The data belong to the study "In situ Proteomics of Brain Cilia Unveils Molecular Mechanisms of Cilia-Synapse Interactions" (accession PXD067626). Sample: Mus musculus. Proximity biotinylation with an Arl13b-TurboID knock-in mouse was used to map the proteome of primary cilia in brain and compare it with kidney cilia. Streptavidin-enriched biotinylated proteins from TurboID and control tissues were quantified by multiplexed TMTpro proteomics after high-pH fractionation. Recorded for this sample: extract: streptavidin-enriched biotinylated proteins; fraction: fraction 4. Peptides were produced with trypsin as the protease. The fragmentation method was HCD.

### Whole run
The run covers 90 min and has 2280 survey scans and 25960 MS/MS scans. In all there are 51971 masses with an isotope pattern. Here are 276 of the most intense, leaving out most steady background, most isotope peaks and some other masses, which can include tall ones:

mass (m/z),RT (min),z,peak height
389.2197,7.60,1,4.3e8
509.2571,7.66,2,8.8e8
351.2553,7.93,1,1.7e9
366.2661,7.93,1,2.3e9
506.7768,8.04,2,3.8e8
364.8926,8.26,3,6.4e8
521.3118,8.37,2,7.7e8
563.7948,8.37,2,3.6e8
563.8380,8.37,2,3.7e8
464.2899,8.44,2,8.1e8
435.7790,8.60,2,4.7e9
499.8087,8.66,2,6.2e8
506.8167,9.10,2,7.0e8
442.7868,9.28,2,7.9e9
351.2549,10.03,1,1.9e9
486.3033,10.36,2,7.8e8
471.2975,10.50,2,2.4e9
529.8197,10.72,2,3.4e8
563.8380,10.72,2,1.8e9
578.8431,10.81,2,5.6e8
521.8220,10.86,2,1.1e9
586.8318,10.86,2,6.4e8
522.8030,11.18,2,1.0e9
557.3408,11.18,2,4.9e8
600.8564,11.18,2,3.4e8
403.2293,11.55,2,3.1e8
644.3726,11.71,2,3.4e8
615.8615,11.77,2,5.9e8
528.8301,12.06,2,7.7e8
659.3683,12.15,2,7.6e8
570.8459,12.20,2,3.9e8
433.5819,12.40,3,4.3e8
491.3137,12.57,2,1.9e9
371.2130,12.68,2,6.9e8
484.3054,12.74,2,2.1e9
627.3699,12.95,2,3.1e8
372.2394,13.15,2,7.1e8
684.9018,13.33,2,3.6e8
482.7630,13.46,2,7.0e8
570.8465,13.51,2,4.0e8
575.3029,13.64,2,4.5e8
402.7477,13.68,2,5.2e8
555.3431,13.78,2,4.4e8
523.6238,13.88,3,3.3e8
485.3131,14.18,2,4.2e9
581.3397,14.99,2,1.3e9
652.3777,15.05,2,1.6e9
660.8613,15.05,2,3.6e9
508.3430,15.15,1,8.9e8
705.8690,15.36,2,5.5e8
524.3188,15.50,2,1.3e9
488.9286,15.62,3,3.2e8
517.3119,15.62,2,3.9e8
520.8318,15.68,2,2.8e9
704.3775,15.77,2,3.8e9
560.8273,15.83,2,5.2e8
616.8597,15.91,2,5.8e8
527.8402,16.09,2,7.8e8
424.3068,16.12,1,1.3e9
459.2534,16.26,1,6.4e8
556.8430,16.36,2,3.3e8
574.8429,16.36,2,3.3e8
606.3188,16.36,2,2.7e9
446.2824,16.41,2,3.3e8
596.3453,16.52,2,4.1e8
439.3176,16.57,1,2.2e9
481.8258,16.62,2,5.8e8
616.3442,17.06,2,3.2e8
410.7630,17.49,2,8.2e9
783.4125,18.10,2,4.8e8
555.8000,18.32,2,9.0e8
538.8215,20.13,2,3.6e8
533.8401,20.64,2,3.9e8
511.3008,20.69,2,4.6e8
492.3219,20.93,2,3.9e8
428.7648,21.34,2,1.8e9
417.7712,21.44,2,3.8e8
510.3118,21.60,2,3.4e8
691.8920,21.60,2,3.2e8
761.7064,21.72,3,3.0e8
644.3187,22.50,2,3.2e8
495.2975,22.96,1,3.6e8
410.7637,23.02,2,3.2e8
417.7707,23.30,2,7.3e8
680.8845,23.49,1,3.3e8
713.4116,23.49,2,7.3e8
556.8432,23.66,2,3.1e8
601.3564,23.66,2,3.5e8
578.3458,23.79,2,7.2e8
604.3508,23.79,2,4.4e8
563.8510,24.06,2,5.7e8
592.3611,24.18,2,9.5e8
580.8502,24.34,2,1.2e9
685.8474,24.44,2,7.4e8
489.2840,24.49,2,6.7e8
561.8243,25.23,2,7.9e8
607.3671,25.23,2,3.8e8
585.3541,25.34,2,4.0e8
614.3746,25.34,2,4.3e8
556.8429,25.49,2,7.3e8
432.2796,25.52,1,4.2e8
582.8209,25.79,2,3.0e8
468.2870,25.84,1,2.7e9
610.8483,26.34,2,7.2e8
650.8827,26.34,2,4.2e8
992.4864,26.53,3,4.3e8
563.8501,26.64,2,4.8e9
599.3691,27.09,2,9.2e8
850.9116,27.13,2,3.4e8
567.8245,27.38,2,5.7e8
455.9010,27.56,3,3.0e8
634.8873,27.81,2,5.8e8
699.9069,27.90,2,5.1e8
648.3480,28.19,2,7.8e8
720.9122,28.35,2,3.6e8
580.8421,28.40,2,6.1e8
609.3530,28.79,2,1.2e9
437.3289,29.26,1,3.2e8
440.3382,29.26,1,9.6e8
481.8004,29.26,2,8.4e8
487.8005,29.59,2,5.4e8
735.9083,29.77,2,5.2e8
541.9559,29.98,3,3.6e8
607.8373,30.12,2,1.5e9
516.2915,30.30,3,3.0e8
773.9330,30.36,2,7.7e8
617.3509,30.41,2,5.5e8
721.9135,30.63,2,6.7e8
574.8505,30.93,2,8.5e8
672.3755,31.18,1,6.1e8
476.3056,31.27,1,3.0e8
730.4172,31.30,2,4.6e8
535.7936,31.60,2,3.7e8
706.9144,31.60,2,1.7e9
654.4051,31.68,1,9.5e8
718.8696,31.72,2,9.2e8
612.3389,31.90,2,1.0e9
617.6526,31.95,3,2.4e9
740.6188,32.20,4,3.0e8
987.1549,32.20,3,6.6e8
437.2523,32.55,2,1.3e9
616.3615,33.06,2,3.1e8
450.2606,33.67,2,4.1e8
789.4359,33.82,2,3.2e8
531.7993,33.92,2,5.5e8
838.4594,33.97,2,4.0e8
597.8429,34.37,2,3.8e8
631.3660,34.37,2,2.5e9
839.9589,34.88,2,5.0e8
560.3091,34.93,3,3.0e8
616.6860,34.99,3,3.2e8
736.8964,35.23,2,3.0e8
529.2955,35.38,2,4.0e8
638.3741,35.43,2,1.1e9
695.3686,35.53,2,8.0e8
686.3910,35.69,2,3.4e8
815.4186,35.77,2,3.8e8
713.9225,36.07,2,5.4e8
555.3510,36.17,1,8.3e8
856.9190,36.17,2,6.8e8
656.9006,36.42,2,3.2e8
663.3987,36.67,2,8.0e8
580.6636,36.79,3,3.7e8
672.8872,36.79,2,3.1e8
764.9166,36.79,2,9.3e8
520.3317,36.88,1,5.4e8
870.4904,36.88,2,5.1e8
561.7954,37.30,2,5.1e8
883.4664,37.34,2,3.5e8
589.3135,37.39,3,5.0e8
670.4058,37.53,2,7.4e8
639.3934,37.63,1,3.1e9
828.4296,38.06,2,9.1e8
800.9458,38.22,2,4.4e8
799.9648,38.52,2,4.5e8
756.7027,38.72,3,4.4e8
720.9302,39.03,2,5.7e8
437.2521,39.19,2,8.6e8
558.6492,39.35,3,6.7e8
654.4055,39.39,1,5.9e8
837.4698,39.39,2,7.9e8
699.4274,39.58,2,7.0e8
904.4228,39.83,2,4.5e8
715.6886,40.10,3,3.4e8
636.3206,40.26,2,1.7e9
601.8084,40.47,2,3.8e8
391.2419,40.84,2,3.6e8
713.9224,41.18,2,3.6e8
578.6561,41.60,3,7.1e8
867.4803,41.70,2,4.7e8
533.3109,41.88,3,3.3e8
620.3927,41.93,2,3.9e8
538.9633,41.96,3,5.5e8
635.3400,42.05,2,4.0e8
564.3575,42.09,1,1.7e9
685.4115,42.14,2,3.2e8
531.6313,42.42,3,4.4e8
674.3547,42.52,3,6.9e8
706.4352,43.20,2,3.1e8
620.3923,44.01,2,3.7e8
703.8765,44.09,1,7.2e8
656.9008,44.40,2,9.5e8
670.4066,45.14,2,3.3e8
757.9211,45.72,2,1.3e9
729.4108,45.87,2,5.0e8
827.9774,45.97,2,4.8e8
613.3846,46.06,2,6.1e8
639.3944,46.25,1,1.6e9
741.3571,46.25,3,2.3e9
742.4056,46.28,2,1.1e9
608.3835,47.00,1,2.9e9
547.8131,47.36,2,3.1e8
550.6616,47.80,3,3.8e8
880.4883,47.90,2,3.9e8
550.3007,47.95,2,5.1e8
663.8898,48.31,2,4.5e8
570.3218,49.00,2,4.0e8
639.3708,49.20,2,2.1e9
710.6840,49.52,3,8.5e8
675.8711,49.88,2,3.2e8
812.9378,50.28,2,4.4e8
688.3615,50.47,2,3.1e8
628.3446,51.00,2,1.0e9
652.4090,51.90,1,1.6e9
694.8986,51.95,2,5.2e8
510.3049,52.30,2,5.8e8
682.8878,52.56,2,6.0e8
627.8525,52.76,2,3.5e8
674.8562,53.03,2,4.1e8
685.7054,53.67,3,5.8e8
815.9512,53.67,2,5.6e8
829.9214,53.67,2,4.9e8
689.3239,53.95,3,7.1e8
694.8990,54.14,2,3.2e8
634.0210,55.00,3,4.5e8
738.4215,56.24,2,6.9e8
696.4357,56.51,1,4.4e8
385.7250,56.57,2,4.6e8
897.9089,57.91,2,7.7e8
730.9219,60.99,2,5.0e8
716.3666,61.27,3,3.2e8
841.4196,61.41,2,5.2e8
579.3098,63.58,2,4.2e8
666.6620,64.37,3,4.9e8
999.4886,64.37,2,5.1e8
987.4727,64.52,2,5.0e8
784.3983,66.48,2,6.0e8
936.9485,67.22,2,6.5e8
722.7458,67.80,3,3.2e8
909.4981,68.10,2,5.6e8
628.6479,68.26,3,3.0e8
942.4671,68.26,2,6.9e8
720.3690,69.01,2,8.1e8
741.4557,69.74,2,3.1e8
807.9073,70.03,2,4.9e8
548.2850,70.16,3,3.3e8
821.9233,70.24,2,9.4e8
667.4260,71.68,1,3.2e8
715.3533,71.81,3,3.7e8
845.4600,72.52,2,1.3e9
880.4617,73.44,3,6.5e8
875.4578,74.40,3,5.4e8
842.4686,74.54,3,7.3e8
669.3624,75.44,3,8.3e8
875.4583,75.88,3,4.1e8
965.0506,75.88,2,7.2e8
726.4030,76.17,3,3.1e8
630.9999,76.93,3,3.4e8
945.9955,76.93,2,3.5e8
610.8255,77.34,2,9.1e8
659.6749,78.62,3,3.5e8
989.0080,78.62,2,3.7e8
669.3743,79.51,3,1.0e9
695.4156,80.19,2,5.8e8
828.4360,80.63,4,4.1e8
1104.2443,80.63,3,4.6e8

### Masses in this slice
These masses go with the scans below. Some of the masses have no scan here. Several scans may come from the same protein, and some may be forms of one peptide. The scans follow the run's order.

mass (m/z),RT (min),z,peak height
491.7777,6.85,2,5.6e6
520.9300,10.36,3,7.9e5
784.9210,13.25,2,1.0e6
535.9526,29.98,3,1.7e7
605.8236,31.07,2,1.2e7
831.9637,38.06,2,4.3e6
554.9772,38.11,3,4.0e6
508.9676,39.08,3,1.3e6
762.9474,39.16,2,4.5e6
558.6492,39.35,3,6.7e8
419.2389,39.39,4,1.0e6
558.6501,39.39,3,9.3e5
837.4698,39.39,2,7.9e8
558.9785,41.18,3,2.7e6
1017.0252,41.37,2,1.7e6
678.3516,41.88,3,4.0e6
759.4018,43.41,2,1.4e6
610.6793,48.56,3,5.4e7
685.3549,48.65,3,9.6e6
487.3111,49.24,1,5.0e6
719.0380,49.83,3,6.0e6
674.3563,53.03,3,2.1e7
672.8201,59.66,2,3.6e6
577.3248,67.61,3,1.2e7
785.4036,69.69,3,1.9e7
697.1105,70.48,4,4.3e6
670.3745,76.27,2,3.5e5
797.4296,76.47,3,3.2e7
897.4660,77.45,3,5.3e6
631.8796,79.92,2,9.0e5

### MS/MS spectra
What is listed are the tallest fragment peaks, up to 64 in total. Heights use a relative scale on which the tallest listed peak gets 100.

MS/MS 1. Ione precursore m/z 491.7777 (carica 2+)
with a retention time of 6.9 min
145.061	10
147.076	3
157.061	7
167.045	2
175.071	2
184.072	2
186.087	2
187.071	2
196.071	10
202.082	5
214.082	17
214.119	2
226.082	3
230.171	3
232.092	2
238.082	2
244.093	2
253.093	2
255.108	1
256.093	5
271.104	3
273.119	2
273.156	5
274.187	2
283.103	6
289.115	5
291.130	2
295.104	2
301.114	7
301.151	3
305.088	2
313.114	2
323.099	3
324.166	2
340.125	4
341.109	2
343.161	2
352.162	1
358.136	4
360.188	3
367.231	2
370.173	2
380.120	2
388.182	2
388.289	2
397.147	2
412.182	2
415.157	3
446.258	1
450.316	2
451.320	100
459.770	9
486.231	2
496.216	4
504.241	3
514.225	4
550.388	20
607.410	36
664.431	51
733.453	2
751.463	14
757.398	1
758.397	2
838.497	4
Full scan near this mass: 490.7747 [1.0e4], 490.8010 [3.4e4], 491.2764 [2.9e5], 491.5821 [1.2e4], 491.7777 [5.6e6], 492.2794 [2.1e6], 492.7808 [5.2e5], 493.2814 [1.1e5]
What each peak is:
  145.061 b2
  147.076 SS-CO internal
  157.061 SS-H2O internal
  175.071 SS internal
  184.072 SGG-H2O internal
  202.082 SGG internal
  214.082 b3-H2O
  214.119 GGV internal
  232.092 b3
  289.115 SSGG internal
  301.114 b4-H2O
  301.151 SGGV internal
  358.136 b5-H2O
  367.231 y5-H2O(2+)
  415.157 b6-H2O
  451.320 y1
  514.225 b7-H2O
  550.388 y2
  607.410 y3
  664.431 y4
  733.453 y5-H2O
  751.463 y5
  838.497 y6
Sequences that fit:
* GSSSGGVK(tmtpro)	99%
Source protein: Keratin, type II cytoskeletal 1 (KRT1, P04264, Homo sapiens) (or a close relative), a common contaminant

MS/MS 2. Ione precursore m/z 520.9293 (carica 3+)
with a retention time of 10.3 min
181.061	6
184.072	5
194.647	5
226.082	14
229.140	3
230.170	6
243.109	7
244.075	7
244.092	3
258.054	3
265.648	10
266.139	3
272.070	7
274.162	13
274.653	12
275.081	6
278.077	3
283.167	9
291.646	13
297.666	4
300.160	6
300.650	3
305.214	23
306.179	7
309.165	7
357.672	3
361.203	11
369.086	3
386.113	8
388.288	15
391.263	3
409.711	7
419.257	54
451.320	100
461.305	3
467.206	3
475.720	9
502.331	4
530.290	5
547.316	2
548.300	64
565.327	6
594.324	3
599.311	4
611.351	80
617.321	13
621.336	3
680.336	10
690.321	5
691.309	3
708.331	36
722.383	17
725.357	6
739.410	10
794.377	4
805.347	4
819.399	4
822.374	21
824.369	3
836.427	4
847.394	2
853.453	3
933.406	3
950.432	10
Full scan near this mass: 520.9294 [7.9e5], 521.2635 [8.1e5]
What each peak is:
  243.109 NQ internal
  275.081 C(cam)N internal
  297.666 y2-NH3(2+)
  305.214 intact tag
  306.179 y2(2+)
  391.263 a1
  419.257 b1
  451.320 y1
  530.290 b2-H2O
  548.300 b2
  594.324 y2-NH3
  611.351 y2
  680.336 a3
  690.321 b3-H2O
  691.309 b3-NH3
  708.331 b3
  722.383 y3-NH3
  739.410 y3
  794.377 a4
  805.347 b4-NH3
  822.374 b4
  836.427 y4-NH3
  853.453 y4
  933.406 b5-NH3
  950.432 b5
Sequences that fit:
* (tmtpro)-NEC(cam)NQC(cam)K(tmtpro)	99%
Source protein: RNA-binding protein FUS (Fus, P56959)

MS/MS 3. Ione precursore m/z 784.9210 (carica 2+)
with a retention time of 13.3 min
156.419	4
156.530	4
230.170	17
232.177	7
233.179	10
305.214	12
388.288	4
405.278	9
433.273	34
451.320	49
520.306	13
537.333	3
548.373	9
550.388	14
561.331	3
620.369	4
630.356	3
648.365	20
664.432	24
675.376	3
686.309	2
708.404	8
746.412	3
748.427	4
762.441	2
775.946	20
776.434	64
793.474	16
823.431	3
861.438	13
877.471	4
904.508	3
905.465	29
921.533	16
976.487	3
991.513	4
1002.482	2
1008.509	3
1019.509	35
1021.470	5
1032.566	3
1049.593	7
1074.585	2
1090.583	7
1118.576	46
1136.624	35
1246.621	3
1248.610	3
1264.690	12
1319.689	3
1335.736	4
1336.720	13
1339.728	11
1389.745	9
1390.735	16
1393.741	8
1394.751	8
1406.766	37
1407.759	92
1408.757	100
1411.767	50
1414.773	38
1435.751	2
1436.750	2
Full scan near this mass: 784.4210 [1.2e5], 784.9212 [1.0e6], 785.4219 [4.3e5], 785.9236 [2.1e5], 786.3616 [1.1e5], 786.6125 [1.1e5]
What each peak is:
  305.214 intact tag
  405.278 a2
  433.273 b2
  451.320 y1
  548.373 y2
  561.331 b3
  675.376 b4
  708.404 y3
  746.412 b5
  823.431 y4
  861.438 b6
  1008.509 y6
  1021.470 b7
Sequences that fit:
* (tmtpro)-GAQNADC(cam)PK(tmtpro)	99%
Source protein: Isoaspartyl peptidase/L-asparaginase (Asrgl1, Q8C0M9)

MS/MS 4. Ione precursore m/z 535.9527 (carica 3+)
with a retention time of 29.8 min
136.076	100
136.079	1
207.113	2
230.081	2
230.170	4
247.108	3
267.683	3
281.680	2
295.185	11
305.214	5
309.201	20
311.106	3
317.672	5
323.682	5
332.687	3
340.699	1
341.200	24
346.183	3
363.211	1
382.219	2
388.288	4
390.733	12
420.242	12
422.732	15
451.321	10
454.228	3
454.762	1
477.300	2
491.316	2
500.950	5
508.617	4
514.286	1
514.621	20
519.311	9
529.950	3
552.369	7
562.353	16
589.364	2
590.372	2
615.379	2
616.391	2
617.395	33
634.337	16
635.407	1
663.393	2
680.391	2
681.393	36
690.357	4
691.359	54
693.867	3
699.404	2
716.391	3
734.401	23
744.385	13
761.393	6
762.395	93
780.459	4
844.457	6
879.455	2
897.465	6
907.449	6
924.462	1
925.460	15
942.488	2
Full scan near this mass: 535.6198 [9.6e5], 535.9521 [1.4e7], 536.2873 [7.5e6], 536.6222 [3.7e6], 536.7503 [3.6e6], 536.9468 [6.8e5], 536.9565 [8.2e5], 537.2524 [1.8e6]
What each peak is:
  136.076 Imm-Y
  267.683 y2(2+)
  305.214 intact tag
  309.201 y3-CH4SO(2+)
  311.106 YM(ox) internal
  332.687 y3-NH3(2+)
  341.200 y3(2+)
  390.733 y4-CH4SO(2+)
  420.242 b1
  422.732 y4(2+)
  451.321 y1
  491.316 a2
  514.621 precursor-CH4SO(3+)
  519.311 b2
  529.950 precursor-H2O(3+)
  617.395 y3-CH4SO
  634.337 b3
  681.393 y3
  691.359 b4
  734.401 a5
  744.385 b5-H2O
  762.395 b5
  780.459 y4-CH4SO
  844.457 y4
  897.465 a6
  907.449 b6-H2O
  925.460 b6
Sequences that fit:
* (tmtpro)-DVDGAYM(ox)T(-h2o)K(tmtpro)	80%
Source protein: Keratin, type II cytoskeletal 1 (KRT1, P04264, Homo sapiens) (or a close relative), a common contaminant, if the peptide is right

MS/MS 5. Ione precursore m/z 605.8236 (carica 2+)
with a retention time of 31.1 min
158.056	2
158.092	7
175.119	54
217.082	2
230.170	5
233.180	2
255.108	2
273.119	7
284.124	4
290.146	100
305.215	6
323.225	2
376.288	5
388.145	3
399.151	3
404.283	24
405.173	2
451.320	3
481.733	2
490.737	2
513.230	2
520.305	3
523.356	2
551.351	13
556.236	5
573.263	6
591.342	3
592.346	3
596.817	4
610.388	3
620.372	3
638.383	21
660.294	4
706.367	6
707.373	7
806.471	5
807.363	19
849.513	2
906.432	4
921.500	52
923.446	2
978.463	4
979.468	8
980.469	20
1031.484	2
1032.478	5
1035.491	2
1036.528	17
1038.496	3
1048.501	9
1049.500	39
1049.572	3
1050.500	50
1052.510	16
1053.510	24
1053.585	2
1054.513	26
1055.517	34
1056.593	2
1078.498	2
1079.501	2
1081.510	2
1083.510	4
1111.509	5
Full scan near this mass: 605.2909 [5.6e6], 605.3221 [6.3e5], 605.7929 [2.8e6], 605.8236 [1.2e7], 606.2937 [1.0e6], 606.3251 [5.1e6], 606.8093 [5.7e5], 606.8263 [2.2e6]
What each peak is:
  158.092 y1-NH3
  175.119 y1
  273.119 y2-NH3
  284.124 PAD internal
  290.146 y2
  305.215 intact tag
  376.288 a1
  388.145 y3-NH3
  399.151 PADD internal
  404.283 b1
  405.173 y3
  523.356 a2
  551.351 b2
  556.236 y5-NH3
  573.263 y5
  596.817 precursor-H2O(2+)
  610.388 a3
  620.372 b3-H2O
  638.383 b3
  660.294 y6
  806.471 b5
  807.363 y7
  921.500 b6
  1036.528 b7
Sequences that fit:
* (tmtpro)-VFSPADDR	99%
Source protein: Secernin-1 (Scrn1, Q9CZC8)

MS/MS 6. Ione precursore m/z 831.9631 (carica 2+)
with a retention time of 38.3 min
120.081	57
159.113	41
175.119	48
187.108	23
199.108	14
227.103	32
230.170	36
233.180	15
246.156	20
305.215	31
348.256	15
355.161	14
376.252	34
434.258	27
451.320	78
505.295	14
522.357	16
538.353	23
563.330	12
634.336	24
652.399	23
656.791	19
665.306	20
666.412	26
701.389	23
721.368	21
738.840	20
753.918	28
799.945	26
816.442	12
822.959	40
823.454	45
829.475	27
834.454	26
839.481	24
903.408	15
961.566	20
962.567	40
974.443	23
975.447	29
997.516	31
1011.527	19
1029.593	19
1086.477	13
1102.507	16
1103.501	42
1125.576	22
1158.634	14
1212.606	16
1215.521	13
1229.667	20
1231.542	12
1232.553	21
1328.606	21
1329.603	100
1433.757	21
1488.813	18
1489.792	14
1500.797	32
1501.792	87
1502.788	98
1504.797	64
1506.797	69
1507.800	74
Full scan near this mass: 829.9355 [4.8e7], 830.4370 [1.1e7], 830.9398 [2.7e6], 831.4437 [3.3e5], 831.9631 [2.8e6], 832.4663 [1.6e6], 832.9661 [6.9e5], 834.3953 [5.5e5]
What each peak is:
  305.215 intact tag
  434.258 b1
  451.320 y1
  505.295 b2
  538.353 y2
  634.336 b3
  666.412 y3
  721.368 b4
  816.442 b5-H2O
  822.959 precursor-H2O(2+)
  823.454 precursor-NH3(2+)
  829.475 y4
  834.454 b5
  997.516 b6
  1029.593 y6
  1125.576 b7
  1158.634 y7
  1212.606 b8
  1229.667 y8
Sequences that fit:
* (tmtpro)-EAESLYQSK(tmtpro)	99%
Source protein: Keratin, type II cytoskeletal 1 (KRT1, P04264, Homo sapiens) (or a close relative), a common contaminant

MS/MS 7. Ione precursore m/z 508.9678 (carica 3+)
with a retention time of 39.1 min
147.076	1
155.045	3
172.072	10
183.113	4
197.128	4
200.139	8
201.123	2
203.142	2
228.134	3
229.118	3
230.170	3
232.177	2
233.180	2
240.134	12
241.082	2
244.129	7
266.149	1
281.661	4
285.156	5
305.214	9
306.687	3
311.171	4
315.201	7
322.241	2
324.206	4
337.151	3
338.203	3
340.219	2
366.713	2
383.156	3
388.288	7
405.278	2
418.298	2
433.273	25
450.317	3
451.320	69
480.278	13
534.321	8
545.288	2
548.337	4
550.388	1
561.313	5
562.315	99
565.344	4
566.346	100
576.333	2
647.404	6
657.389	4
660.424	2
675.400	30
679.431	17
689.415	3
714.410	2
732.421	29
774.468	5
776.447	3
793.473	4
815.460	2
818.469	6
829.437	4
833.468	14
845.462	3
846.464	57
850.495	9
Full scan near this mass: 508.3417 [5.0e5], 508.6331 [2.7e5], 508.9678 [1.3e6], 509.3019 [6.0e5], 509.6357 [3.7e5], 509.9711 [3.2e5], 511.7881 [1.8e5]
What each peak is:
  172.072 GN internal
  200.139 NL-CO internal
  201.123 LD-CO internal
  228.134 NL internal
  229.118 LD internal
  285.156 IGN internal
  305.214 intact tag
  340.219 y3(2+)
  405.278 a1
  433.273 b1
  451.320 y1
  534.321 a2
  545.288 b2-NH3
  548.337 y2-H2O
  562.315 b2
  566.346 y2
  647.404 a3
  657.389 b3-H2O
  675.400 b3
  679.431 y3
  714.410 b4-H2O
  732.421 b4
  776.447 y4-NH3
  793.473 y4
  818.469 a5
  829.437 b5-NH3
  833.468 y5-NH3
  846.464 b5
  850.495 y5
Sequences that fit:
* (tmtpro)-QEIGNLDK(tmtpro)	99%
Source protein: Serine palmitoyltransferase 2 (Sptlc2, P97363)

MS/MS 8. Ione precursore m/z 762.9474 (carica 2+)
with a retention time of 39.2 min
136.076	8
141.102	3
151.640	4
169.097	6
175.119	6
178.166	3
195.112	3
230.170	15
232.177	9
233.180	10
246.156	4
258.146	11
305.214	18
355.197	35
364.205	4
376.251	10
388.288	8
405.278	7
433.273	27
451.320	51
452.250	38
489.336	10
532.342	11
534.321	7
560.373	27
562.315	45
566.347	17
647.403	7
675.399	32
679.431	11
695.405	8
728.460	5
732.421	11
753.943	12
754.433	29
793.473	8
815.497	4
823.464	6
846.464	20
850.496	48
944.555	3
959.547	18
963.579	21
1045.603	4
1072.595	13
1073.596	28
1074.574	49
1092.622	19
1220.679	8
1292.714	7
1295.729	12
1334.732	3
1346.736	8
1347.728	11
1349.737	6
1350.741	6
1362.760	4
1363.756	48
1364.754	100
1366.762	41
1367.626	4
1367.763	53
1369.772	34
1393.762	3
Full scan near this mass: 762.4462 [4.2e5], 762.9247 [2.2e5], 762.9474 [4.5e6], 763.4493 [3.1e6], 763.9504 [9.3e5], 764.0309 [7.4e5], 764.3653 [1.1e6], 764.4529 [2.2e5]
Same neutral mass as scan 7, in a different charge state and at about the same time. Shared peaks include scan 7's b3, b4, b5, y1, y2, y3, y4 and y5.
What each peak is:
  305.214 intact tag
  405.278 a1
  433.273 b1
  451.320 y1
  534.321 a2
  562.315 b2
  566.347 y2
  647.403 a3
  675.399 b3
  679.431 y3
  732.421 b4
  753.943 precursor-H2O(2+)
  754.433 precursor-NH3(2+)
  793.473 y4
  846.464 b5
  850.496 y5
  959.547 b6
  963.579 y6
  1074.574 b7
  1092.622 y7
Sequences that fit:
* (tmtpro)-QEIGNLDK(tmtpro)	99%
Source protein: Serine palmitoyltransferase 2 (Sptlc2, P97363)

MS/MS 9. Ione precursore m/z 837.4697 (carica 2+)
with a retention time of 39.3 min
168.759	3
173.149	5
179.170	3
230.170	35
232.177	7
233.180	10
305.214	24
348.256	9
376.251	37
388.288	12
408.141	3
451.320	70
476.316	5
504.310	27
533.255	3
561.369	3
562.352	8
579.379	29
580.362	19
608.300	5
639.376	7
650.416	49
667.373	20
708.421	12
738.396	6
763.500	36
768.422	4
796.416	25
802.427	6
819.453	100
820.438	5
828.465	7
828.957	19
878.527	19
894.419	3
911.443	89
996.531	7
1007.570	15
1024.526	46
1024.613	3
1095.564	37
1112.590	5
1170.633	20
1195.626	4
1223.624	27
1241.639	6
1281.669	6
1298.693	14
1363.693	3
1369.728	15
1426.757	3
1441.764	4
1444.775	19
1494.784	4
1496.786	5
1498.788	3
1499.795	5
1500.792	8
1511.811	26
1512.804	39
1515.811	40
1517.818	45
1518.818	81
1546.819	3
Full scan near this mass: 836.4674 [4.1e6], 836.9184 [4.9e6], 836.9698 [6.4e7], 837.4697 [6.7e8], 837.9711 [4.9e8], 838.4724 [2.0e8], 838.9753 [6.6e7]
What each peak is:
  305.214 intact tag
  348.256 a1
  376.251 b1
  408.141 YED internal
  451.320 y1
  476.316 a2
  504.310 b2
  561.369 y2-H2O
  562.352 y2-NH3
  579.379 y2
  639.376 a3
  650.416 y3
  667.373 b3
  763.500 y4
  768.422 a4
  796.416 b4
  828.465 precursor-H2O(2+)
  828.957 precursor-NH3(2+)
  878.527 y5
  894.419 b5-NH3
  911.443 b5
  996.531 a6
  1007.570 y6
  1024.526 b6
  1095.564 b7
  1170.633 y7
  1195.626 a8
  1223.624 b8
  1281.669 y8-NH3
  1298.693 y8
Sequences that fit:
* (tmtpro)-AQYEDIAQK(tmtpro)	99%
Source protein: Keratin, type II cytoskeletal 1 (KRT1, P04264, Homo sapiens) (or a close relative), a common contaminant

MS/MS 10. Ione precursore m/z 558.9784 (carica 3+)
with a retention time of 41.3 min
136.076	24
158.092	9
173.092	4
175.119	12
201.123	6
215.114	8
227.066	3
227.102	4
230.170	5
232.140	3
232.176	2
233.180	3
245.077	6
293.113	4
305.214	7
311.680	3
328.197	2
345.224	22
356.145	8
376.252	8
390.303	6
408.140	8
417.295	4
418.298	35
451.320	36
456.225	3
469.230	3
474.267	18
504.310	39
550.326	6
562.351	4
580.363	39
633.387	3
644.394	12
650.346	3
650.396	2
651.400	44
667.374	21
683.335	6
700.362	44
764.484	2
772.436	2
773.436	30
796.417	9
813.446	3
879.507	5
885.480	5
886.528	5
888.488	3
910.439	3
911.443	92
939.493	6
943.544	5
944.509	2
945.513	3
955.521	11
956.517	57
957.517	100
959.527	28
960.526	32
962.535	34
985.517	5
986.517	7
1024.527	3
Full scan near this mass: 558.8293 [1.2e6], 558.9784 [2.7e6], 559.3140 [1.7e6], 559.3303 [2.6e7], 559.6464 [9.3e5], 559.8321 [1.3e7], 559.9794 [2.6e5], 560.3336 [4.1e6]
Against scan 9, the neutral mass is about 0.99 Da heavier. Recurring here: that scan's b1, b2, b3, b4, b5, b6 and y1. Shifted by that mass: scan 9's y2 to 580.363, y3 to 651.400, y4 to 764.484, y5 to 879.507.
What each peak is:
  136.076 Imm-Y
  305.214 intact tag
  376.252 b1
  408.140 YED internal
  451.320 y1
  504.310 b2
  562.351 y2-H2O
  580.363 y2
  633.387 y3-H2O
  650.346 y8(2+)
  651.400 y3
  667.374 b3
  764.484 y4
  796.417 b4
  879.507 y5
  911.443 b5
  1024.527 b6
Sequences that fit:
* (tmtpro)-AQYEDIAQ(deam)K(tmtpro)	99%
Source protein: Keratin, type II cytoskeletal 1 (KRT1, P04264, Homo sapiens) (or a close relative), a common contaminant

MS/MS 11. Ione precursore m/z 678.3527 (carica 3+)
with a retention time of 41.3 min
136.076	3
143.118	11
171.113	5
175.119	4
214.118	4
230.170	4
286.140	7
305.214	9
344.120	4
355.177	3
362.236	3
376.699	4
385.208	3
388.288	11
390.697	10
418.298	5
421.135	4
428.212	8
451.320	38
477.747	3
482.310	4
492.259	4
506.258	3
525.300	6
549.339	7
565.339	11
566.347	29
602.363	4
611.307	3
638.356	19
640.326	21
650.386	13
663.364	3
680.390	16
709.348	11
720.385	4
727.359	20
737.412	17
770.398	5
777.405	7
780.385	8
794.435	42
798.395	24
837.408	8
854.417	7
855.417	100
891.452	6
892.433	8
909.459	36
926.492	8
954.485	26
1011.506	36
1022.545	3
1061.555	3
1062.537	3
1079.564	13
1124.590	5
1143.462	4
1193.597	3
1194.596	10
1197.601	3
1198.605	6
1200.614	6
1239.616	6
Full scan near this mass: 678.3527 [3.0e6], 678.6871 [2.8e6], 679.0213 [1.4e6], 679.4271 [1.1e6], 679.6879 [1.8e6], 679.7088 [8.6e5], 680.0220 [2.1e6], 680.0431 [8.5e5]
What each peak is:
  136.076 Imm-Y
  143.118 GL-CO internal
  171.113 GL internal
  214.118 GVG internal
  286.140 GLD internal
  305.214 intact tag
  344.120 DGGN internal
  362.236 b1
  385.208 VGLD internal
  451.320 y1
  525.300 b2
  566.347 y2
  640.326 b3
  663.364 y3-NH3
  680.390 y3
  709.348 b4-H2O
  720.385 y4-NH3
  727.359 b4
  737.412 y4
  770.398 a5
  777.405 y5-NH3
  780.385 b5-H2O
  794.435 y5
  798.395 b5
  837.408 b6-H2O
  855.417 b6
  891.452 y6-H2O
  892.433 y6-NH3
  909.459 y6
  926.492 a7
  954.485 b7
  1011.506 b8
  1022.545 y7
  1061.555 y8-H2O
  1062.537 y8-NH3
  1079.564 y8
  1124.590 b9
  1239.616 b10
Sequences that fit:
* (tmtpro)-GYDSAGVGLDGGNDK(tmtpro)	99%
Source protein: Glutamine--fructose-6-phosphate aminotransferase [isomerizing] 1 (Gfpt1, P47856)

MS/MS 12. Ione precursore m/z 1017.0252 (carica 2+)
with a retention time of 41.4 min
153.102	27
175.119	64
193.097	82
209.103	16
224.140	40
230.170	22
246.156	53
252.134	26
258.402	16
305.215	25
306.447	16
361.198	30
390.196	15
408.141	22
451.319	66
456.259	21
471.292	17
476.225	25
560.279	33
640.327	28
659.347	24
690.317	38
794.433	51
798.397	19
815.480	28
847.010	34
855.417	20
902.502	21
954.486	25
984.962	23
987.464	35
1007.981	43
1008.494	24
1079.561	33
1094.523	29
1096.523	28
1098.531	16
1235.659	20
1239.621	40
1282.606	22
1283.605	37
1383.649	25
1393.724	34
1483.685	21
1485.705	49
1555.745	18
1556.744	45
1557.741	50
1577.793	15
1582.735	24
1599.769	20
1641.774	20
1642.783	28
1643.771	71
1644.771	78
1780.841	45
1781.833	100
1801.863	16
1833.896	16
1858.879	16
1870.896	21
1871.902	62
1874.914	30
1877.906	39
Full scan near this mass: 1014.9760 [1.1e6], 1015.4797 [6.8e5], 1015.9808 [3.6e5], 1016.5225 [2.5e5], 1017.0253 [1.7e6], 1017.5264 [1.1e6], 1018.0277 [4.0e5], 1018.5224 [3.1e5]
Same neutral mass as scan 11, at another charge and at about the same time. Shared peaks include that scan's b3, b5, b6, b7, b10, y1, y5 and y8.
What each peak is:
  305.215 intact tag
  451.319 y1
  640.327 b3
  794.433 y5
  798.397 b5
  855.417 b6
  954.486 b7
  1079.561 y8
  1235.659 y10
  1239.621 b10
  1393.724 y12
  1582.735 b14
Sequences that fit:
* (tmtpro)-GYDSAGVGLDGGNDK(tmtpro)	90%
Source protein: Glutamine--fructose-6-phosphate aminotransferase [isomerizing] 1 (Gfpt1, P47856)

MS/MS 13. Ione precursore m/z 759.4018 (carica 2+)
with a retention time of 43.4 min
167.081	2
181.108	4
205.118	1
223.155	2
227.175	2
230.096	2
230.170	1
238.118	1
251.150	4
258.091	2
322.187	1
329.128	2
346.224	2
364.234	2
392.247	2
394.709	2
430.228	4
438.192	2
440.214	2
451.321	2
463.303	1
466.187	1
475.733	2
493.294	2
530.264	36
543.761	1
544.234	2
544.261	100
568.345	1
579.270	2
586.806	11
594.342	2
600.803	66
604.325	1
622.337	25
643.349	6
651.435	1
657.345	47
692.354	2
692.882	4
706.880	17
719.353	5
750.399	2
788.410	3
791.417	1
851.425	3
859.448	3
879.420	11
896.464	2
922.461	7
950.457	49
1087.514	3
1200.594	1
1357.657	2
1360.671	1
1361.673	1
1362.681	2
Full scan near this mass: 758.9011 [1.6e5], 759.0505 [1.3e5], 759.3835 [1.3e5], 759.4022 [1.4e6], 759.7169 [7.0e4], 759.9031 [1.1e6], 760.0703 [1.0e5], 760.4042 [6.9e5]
What each peak is:
  205.118 y2
  223.155 HL-CO internal
  227.175 LL internal
  230.096 PC(cam)-CO internal
  251.150 HL internal
  258.091 PC(cam) internal
  322.187 AHL internal
  329.128 PC(cam)A internal
  364.234 HLL internal
  392.247 b1
  463.303 HLLV internal
  466.187 PC(cam)AH internal
  493.294 b2
  544.261 b7(2+)
  568.345 y5
  579.270 PC(cam)AHL internal
  594.342 a3
  600.803 b8(2+)
  604.325 b3-H2O
  622.337 b3
  657.345 b9(2+)
  692.354 PC(cam)AHLL internal
  706.880 b10(2+)
  750.399 precursor-H2O(2+)
  851.425 a5
  879.420 b5
  896.464 y8
  922.461 a6
  950.457 b6
  1087.514 b7
  1200.594 b8
Sequences that fit:
* (tmtpro)-STEPC(cam)AHLLVS	99%
Source protein: D-dopachrome decarboxylase (Ddt, O35215)

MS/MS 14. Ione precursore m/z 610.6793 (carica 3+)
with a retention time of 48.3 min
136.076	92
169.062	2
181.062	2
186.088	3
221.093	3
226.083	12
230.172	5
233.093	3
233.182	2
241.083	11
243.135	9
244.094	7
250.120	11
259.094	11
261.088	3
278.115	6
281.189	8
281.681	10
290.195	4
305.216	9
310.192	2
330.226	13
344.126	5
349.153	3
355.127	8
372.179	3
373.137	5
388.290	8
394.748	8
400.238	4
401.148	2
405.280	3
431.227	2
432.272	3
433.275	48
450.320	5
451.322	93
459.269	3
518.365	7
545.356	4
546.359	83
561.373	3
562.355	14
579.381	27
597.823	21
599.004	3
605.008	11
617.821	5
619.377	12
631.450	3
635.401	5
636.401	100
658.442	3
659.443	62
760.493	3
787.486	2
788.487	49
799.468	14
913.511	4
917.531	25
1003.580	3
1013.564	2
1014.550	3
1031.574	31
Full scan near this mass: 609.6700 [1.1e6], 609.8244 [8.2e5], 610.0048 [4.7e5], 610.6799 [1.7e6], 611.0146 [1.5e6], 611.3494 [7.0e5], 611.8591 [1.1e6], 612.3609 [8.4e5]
What each peak is:
  136.076 Imm-Y
  186.088 GQ internal
  221.093 YG internal
  226.083 EN-H2O internal
  241.083 EE-H2O internal
  243.135 LE internal
  244.094 EN internal
  250.120 NY-CO internal
  259.094 EE internal
  278.115 NY internal
  281.681 y2-NH3(2+)
  290.195 y2(2+)
  305.216 intact tag
  310.192 y3-NH3(2+)
  349.153 YGQ internal
  355.127 EEN-H2O internal
  372.179 LEE internal
  373.137 EEN internal
  400.238 y4(2+)
  405.280 a1
  433.275 b1
  451.322 y1
  518.365 a2
  546.359 b2
  561.373 y2-H2O
  562.355 y2-NH3
  579.381 y2
  605.008 precursor-NH3(3+)
  619.377 y3-NH3
  631.450 a3
  636.401 y3
  659.443 b3
  760.493 a4
  788.487 b4
  799.468 y4
  913.511 y5
  917.531 b5
  1003.580 a6
  1013.564 b6-H2O
  1014.550 b6-NH3
  1031.574 b6
Sequences that fit:
* (tmtpro)-QILEENYGQK(tmtpro)	99%
Source protein: Farnesyl pyrophosphate synthase (Fdps, Q920E5)

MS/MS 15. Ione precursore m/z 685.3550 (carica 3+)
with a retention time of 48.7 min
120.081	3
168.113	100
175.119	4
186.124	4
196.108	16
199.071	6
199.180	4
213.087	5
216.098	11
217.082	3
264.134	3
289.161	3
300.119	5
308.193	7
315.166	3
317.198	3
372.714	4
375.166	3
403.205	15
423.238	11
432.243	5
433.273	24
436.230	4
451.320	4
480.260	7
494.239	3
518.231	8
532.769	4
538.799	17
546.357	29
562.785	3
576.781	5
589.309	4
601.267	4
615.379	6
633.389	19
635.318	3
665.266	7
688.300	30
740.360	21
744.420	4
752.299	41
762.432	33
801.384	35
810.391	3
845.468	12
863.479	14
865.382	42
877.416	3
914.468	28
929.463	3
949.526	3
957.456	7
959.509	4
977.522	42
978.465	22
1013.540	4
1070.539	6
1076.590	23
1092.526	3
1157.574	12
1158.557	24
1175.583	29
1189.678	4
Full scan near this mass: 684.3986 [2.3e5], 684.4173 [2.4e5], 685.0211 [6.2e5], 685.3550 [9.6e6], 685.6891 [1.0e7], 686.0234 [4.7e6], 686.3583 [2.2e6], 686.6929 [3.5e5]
What each peak is:
  175.119 y1
  199.071 SE-H2O internal
  216.098 TN internal
  217.082 SE internal
  289.161 y2
  315.166 TNV internal
  403.205 y3
  433.273 b1
  518.231 y4
  546.357 b2
  601.267 y5-CH4SO
  615.379 b3-H2O
  633.389 b3
  665.266 y5
  688.300 y6-CH4SO
  744.420 b4-H2O
  752.299 y6
  762.432 b4
  801.384 y7-CH4SO
  845.468 b5-H2O
  863.479 b5
  865.382 y7
  914.468 y8-CH4SO
  949.526 a6
  959.509 b6-H2O
  977.522 b6
  978.465 y8
  1013.540 y9-CH4SO
  1076.590 b7
  1189.678 b8
Sequences that fit:
* (tmtpro)-QISETNVILSM(ox)DNNR	99%
Source protein: Keratin, type II cytoskeletal 1 (KRT1, P04264, Homo sapiens) (or a close relative), a common contaminant

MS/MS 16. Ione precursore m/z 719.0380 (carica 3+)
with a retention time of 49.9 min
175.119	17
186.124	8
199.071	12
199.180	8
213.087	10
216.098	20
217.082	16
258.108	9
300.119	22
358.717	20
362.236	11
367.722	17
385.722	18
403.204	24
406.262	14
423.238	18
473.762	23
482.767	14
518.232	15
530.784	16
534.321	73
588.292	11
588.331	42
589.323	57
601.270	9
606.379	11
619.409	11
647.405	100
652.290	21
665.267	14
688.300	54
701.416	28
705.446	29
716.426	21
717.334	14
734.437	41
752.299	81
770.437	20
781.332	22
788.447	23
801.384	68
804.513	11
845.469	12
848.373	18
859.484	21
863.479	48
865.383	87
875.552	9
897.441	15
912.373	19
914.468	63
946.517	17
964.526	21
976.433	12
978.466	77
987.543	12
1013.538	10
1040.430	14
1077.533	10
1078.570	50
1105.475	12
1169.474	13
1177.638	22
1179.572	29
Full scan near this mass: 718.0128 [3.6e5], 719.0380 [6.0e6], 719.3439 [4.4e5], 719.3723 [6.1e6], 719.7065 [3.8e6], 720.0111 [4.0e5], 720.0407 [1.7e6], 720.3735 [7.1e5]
Against scan 15, the neutral mass is about 101.05 Da heavier. Shared peaks include that scan's y1, y3, y4, y5, y6, y7 and y8. Moved by the same mass: that scan's b1 to 534.321 (b2 here), b2 to 647.405 (b3 here), b3 to 734.437 (b4 here), b4 to 863.479 (b5 here), b5 to 964.526 (b6 here).
What each peak is:
  175.119 y1
  199.071 SE-H2O internal
  216.098 TN internal
  217.082 SE internal
  403.204 y3
  406.262 b1
  518.232 y4
  534.321 b2
  601.270 y5-CH4SO
  619.409 a3
  647.405 b3
  665.267 y5
  688.300 y6-CH4SO
  716.426 b4-H2O
  734.437 b4
  752.299 y6
  801.384 y7-CH4SO
  845.469 b5-H2O
  863.479 b5
  865.383 y7
  914.468 y8-CH4SO
  946.517 b6-H2O
  964.526 b6
  978.466 y8
  1013.538 y9-CH4SO
  1077.533 y9
  1078.570 b7
  1177.638 b8
Sequences that fit:
* (tmtpro)-TQISETNVILSM(ox)DNNR	99%
Source protein: Keratin, type II cytoskeletal 1 (KRT1, P04264, Homo sapiens) (or a close relative), a common contaminant

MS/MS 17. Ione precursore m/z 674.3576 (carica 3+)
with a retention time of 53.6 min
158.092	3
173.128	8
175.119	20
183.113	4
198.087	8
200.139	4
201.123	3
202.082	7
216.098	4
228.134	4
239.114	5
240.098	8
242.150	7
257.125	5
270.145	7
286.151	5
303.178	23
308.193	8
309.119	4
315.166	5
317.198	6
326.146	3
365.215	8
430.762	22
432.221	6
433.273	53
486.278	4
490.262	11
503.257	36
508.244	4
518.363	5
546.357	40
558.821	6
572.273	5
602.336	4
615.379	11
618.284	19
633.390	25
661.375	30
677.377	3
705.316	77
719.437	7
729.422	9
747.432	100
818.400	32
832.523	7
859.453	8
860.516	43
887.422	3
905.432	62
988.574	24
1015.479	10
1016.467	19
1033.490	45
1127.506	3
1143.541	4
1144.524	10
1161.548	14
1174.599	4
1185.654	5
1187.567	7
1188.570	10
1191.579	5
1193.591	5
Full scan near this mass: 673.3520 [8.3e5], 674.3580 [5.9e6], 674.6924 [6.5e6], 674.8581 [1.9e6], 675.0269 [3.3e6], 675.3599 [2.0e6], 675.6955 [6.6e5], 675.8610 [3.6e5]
What each peak is:
  158.092 y1-NH3
  173.128 IS-CO internal
  175.119 y1
  183.113 IS-H2O internal
  198.087 QS-H2O internal
  200.139 NL-CO internal
  201.123 IS internal
  202.082 SN internal
  216.098 QS internal
  228.134 NL internal
  242.150 LQ internal
  257.125 QQ internal
  286.151 y2-NH3
  303.178 y2
  315.166 ISN internal
  432.221 y3
  433.273 b1
  503.257 y4
  508.244 y9-H2O(2+)
  518.363 a2
  546.357 b2
  572.273 y10-H2O(2+)
  615.379 b3-H2O
  618.284 y5
  633.390 b3
  705.316 y6
  719.437 a4
  729.422 b4-H2O
  747.432 b4
  818.400 y7
  832.523 a5
  860.516 b5
  887.422 y8-H2O
  905.432 y8
  988.574 b6
  1015.479 y9-H2O
  1016.467 y9-NH3
  1033.490 y9
  1143.541 y10-H2O
  1144.524 y10-NH3
  1161.548 y10
  1185.654 b8-H2O
Sequences that fit:
* (tmtpro)-QISNLQQSISDAEQR	99%
Source protein: Keratin, type II cytoskeletal 1 (KRT1, P04264, Homo sapiens) (or a close relative), a common contaminant

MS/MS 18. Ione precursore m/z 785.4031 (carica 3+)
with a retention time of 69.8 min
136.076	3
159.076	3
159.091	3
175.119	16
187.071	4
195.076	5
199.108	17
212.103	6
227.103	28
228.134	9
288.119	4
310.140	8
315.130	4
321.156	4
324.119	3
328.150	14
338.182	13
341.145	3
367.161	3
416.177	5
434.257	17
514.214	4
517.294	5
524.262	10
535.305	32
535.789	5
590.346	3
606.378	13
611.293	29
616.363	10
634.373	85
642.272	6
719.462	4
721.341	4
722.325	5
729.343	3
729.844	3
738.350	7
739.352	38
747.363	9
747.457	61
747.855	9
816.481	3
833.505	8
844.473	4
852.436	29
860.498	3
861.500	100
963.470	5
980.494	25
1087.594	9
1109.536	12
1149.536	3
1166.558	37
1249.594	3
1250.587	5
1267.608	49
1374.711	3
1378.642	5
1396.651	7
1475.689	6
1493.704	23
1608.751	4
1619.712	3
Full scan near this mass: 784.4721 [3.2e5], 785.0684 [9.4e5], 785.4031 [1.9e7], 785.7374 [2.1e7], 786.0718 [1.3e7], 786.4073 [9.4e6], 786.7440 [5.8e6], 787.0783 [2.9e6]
What each peak is:
  136.076 Imm-Y
  159.076 TG internal
  159.091 Imm-W
  175.119 y1
  187.071 GE internal
  199.108 PE-CO internal
  212.103 NP internal
  227.103 PE internal
  228.134 IN internal
  288.119 ETG internal
  310.140 PET-H2O internal
  315.130 GEQ internal
  321.156 y2-NH3
  328.150 PET internal
  338.182 y2
  341.145 NPE internal
  416.177 TGEQ internal
  434.257 b1
  514.214 PETGE internal
  517.294 b2-H2O
  524.262 y3
  535.305 b2
  606.378 a3
  611.293 y4
  616.363 b3-H2O
  634.373 b3
  642.272 PETGEQ internal
  719.462 a4
  721.341 y5-H2O
  722.325 y5-NH3
  738.350 y12-H2O(2+)
  739.352 y5
  747.457 b4
  833.505 a5
  844.473 b5-NH3
  852.436 y6
  861.500 b5
  963.470 y7-NH3
  980.494 y7
  1087.594 b7
  1109.536 y8
  1149.536 y9-NH3
  1166.558 y9
  1249.594 y10-H2O
  1250.587 y10-NH3
  1267.608 y10
  1374.711 b10
  1378.642 y11-H2O
  1396.651 y11
  1475.689 y12-H2O
  1493.704 y12
Sequences that fit:
* (tmtpro)-ETVINPETGEQIQSWYR	99%
Source protein: Dipeptidyl peptidase 3 (Dpp3, Q99KK7)

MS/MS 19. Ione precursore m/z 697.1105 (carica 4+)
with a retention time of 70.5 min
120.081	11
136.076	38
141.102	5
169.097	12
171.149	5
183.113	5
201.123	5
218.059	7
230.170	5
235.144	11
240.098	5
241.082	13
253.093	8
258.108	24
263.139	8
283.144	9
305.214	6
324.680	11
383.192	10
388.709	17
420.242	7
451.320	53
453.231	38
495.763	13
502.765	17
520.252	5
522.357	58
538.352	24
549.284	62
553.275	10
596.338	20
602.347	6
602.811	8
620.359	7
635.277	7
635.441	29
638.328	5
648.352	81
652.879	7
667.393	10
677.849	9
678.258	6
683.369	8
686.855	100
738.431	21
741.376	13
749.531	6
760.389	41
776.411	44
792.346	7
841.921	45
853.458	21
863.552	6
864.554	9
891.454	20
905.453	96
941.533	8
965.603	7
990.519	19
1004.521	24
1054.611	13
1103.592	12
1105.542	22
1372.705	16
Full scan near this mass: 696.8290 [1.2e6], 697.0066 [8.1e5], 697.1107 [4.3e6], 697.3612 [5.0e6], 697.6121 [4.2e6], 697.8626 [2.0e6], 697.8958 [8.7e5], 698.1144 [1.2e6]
What each peak is:
  120.081 Imm-F
  136.076 Imm-Y
  141.102 PA-CO internal
  169.097 PA internal
  235.144 VY-CO internal
  240.098 QE-H2O internal
  253.093 DH internal
  258.108 QE internal
  263.139 VY internal
  305.214 intact tag
  383.192 PAVD internal
  420.242 b1
  451.320 y1
  495.763 y6(2+)
  520.252 PAVDH internal
  538.352 y2
  549.284 b2
  553.275 y7(2+)
  602.811 y8(2+)
  620.359 a3
  635.277 PAVDHD internal
  638.328 y9(2+)
  648.352 b3
  667.393 y3
  677.849 y10-H2O(2+)
  686.855 y10(2+)
  738.431 y4
  760.389 y11(2+)
  776.411 b4
  841.921 y12(2+)
  853.458 y5
  891.454 y13(2+)
  905.453 b5
  990.519 y6
  1004.521 b6
  1103.592 b7
  1105.542 y7
  1372.705 y10
Sequences that fit:
* (tmtpro)-DEVQEVVYFPAVDHDAESK(tmtpro)	99%
Source protein: Secernin-1 (Scrn1, Q9CZC8)

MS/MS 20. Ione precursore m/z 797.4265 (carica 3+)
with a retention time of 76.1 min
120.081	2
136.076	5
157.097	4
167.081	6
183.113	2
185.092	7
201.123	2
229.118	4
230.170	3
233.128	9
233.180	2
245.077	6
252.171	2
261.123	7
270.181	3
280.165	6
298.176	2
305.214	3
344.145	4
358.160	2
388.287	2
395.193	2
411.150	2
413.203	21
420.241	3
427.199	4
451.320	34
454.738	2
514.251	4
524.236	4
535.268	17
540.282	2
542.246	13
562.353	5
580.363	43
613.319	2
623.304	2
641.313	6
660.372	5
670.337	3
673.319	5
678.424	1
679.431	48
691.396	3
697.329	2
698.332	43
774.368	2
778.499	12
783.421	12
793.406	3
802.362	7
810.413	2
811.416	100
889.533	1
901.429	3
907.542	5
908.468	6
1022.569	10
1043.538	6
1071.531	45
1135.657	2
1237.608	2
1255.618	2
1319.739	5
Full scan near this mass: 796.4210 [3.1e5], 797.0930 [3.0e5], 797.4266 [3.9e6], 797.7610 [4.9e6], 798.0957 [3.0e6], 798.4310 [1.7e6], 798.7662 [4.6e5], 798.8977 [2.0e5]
What each peak is:
  136.076 Imm-Y
  157.097 PS-CO internal
  167.081 PS-H2O internal
  183.113 SI-H2O internal
  185.092 PS internal
  201.123 SI internal
  229.118 ID internal
  233.128 PY-CO internal
  245.077 DE internal
  261.123 PY internal
  280.165 PSI-H2O internal
  298.176 PSI internal
  305.214 intact tag
  344.145 DEV internal
  358.160 IDE internal
  413.203 PSID internal
  420.241 b1
  451.320 y1
  535.268 b2
  542.246 PSIDE internal
  562.353 y2-H2O
  580.363 y2
  641.313 PSIDEV internal
  660.372 y9(2+)
  670.337 a3
  673.319 PYPSID internal
  679.431 y3
  698.332 b3
  778.499 y4
  783.421 a4
  793.406 b4-H2O
  811.416 b4
  889.533 y5-H2O
  907.542 y5
  908.468 b5
  1022.569 y6
  1043.538 a6
  1071.531 b6
  1135.657 y7
  1237.608 b8-H2O
  1255.618 b8
  1319.739 y9
Sequences that fit:
* (tmtpro)-DDYIPYPSIDEVVEK(tmtpro)	99%
Source protein: Rap1 GTPase-activating protein 2 (Rap1gap2, Q5SVL6)

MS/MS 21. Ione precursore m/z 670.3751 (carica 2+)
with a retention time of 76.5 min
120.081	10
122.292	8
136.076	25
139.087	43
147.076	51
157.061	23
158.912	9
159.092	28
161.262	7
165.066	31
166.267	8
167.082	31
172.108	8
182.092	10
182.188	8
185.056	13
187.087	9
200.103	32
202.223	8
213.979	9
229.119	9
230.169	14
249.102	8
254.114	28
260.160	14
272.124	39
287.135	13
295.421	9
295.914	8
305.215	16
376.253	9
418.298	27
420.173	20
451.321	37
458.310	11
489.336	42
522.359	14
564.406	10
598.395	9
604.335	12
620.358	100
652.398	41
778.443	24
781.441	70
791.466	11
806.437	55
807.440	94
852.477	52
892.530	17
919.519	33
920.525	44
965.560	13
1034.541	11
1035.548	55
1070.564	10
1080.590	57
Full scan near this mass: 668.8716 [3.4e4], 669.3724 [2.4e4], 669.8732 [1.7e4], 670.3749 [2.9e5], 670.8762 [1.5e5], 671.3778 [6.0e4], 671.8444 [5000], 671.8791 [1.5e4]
What each peak is:
  136.076 Imm-Y
  147.076 y1
  260.160 y2
  305.215 intact tag
  376.253 b1
  489.336 b2
  652.398 b3
  781.441 b4
  852.477 b5
  965.560 b6
  1080.590 b7
Sequences that fit:
* (tmtpro)-ALYEALDLQ	99%
Source protein: Farnesyl pyrophosphate synthase (Fdps, Q920E5)

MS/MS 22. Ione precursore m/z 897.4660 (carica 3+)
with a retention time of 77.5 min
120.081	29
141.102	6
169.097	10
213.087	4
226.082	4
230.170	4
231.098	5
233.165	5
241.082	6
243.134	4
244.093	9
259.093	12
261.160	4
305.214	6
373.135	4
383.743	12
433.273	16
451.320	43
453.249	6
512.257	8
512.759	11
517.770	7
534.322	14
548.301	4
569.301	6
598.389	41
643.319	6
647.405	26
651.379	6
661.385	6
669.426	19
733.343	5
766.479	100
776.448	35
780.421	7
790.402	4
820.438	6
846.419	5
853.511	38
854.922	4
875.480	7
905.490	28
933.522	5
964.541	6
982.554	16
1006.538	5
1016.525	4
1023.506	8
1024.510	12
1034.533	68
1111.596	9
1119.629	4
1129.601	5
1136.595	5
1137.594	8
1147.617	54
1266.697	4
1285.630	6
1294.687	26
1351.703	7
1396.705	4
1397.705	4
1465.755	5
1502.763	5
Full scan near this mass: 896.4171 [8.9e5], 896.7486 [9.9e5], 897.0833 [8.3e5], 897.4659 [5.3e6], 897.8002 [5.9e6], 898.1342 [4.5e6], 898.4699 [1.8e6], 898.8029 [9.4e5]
What each peak is:
  120.081 Imm-F
  141.102 PA-CO internal
  169.097 PA internal
  226.082 NE-H2O internal
  231.098 EE-CO internal
  233.165 LF-CO internal
  241.082 EE-H2O internal
  243.134 LE internal
  244.093 NE internal
  259.093 EE internal
  261.160 LF internal
  305.214 intact tag
  373.135 NEE internal
  383.743 y4(2+)
  433.273 b1
  451.320 y1
  534.322 b2
  598.389 y2
  647.405 b3
  669.426 y3
  766.479 y4
  776.448 b4
  853.511 y5
  905.490 b5
  964.541 y6-H2O
  982.554 y6
  1006.538 a6
  1016.525 b6-H2O
  1034.533 b6
  1111.596 y7
  1119.629 a7
  1129.601 b7-H2O
  1147.617 b7
  1266.697 a8
  1294.687 b8
  1351.703 b9
  1396.705 y10
  1397.705 y10 iso1
  1465.755 b10
Sequences that fit:
* (tmtpro)-QTLEEELFGNNEESPAFK(tmtpro)	99%
Source protein: Rap1 GTPase-activating protein 2 (Rap1gap2, Q5SVL6)

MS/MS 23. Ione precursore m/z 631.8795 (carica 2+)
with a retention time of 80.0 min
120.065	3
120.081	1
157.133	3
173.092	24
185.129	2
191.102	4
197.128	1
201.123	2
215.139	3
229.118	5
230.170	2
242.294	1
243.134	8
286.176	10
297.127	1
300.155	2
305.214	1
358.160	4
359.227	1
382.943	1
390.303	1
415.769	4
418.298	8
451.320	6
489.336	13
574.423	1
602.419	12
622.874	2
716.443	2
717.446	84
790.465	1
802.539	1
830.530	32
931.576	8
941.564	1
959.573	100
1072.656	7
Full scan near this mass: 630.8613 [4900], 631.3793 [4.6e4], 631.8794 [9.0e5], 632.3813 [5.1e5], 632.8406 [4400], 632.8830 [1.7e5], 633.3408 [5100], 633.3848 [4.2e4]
What each peak is:
  120.065 y1
  157.133 AL-CO internal
  173.092 y2-H2O
  185.129 AL internal
  191.102 y2
  201.123 LD-CO internal
  215.139 IE-CO internal
  229.118 LD internal
  243.134 IE internal
  286.176 y3-H2O
  300.155 ALD internal
  305.214 intact tag
  358.160 DIE internal
  390.303 a1
  418.298 b1
  489.336 b2
  574.423 a3
  602.419 b3
  622.874 precursor-H2O(2+)
  717.446 b4
  802.539 a5
  830.530 b5
  931.576 a6
  941.564 b6-H2O
  959.573 b6
  1072.656 b7
Sequences that fit:
* (tmtpro)-LALDIEIAT	50%
* (tmtpro)-LALDLEIAT	50%
The I/L forms fit the peaks equally well.
Source protein: Keratin, type II cytoskeletal 1 (KRT1, P04264, Homo sapiens) (or a close relative), a common contaminant

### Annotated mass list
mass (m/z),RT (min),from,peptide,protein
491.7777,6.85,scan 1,GSSSGGVK(tmtpro),"KRT1 of Homo sapiens (or a close relative), a contaminant"
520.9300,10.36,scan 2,(tmtpro)-NEC(cam)NQC(cam)K(tmtpro),Fus
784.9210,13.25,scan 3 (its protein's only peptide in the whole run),(tmtpro)-GAQNADC(cam)PK(tmtpro),Asrgl1 (rests on one peptide)
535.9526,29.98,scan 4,(tmtpro)-DVDGAYM(ox)T(-h2o)K(tmtpro) (uncertain),"KRT1 of Homo sapiens (or a close relative), a contaminant, if the peptide is right"
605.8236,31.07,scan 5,(tmtpro)-VFSPADDR,Scrn1
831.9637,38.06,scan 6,(tmtpro)-EAESLYQSK(tmtpro),"KRT1 of Homo sapiens (or a close relative), a contaminant"
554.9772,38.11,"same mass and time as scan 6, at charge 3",(tmtpro)-EAESLYQSK(tmtpro),"KRT1 of Homo sapiens (or a close relative), a contaminant"
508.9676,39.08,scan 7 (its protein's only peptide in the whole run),(tmtpro)-QEIGNLDK(tmtpro),Sptlc2 (rests on one peptide)
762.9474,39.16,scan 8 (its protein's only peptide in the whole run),(tmtpro)-QEIGNLDK(tmtpro),Sptlc2 (rests on one peptide)
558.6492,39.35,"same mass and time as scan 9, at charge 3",(tmtpro)-AQYEDIAQK(tmtpro),"KRT1 of Homo sapiens (or a close relative), a contaminant"
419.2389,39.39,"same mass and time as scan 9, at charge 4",(tmtpro)-AQYEDIAQK(tmtpro),"KRT1 of Homo sapiens (or a close relative), a contaminant"
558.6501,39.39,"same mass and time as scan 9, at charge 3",(tmtpro)-AQYEDIAQK(tmtpro),"KRT1 of Homo sapiens (or a close relative), a contaminant"
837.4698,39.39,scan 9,(tmtpro)-AQYEDIAQK(tmtpro),"KRT1 of Homo sapiens (or a close relative), a contaminant"
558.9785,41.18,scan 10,(tmtpro)-AQYEDIAQ(deam)K(tmtpro),"KRT1 of Homo sapiens (or a close relative), a contaminant"
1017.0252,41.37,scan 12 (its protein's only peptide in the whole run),(tmtpro)-GYDSAGVGLDGGNDK(tmtpro),Gfpt1 (rests on one peptide)
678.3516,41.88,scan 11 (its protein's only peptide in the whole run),(tmtpro)-GYDSAGVGLDGGNDK(tmtpro),Gfpt1 (rests on one peptide)
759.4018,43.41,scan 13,(tmtpro)-STEPC(cam)AHLLVS,Ddt
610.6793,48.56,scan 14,(tmtpro)-QILEENYGQK(tmtpro),Fdps
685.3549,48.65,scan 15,(tmtpro)-QISETNVILSM(ox)DNNR,"KRT1 of Homo sapiens (or a close relative), a contaminant"
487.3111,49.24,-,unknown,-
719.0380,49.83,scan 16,(tmtpro)-TQISETNVILSM(ox)DNNR,"KRT1 of Homo sapiens (or a close relative), a contaminant"
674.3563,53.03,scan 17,(tmtpro)-QISNLQQSISDAEQR,"KRT1 of Homo sapiens (or a close relative), a contaminant"
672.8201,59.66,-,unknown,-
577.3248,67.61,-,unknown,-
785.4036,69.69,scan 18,(tmtpro)-ETVINPETGEQIQSWYR,Dpp3
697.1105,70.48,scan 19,(tmtpro)-DEVQEVVYFPAVDHDAESK(tmtpro),Scrn1
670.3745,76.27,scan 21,(tmtpro)-ALYEALDLQ,Fdps
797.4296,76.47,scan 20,(tmtpro)-DDYIPYPSIDEVVEK(tmtpro),Rap1gap2
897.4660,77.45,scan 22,(tmtpro)-QTLEEELFGNNEESPAFK(tmtpro),Rap1gap2
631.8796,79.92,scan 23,(tmtpro)-LALDIEIAT (I or L uncertain),"KRT1 of Homo sapiens (or a close relative), a contaminant"

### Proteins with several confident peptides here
- Scans 1, 6, 9, 10, 15, 16, 17 and 23: 7 peptides of Keratin, type II cytoskeletal 1 (KRT1, P04264, Homo sapiens), a common contaminant. These scans cover residues 328-343, 356-364, 368-376, 418-432, 473-481 and 617-624 of its 644 residues. 1 of the peptides could also come from a close relative. Scan 4 may belong here too.
- Scans 5 and 19: 2 peptides of Secernin-1 (Scrn1, Q9CZC8). These scans cover residues 33-51 and 225-232 of its 414 residues.
- Scans 14 and 21: 2 peptides of Farnesyl pyrophosphate synthase (Fdps, Q920E5). These scans cover residues 284-293 and 303-311 of its 353 residues.
- Scans 20 and 22: 2 peptides of Rap1 GTPase-activating protein 2 (Rap1gap2, Q5SVL6). These scans cover residues 64-78 and 252-269 of its 712 residues.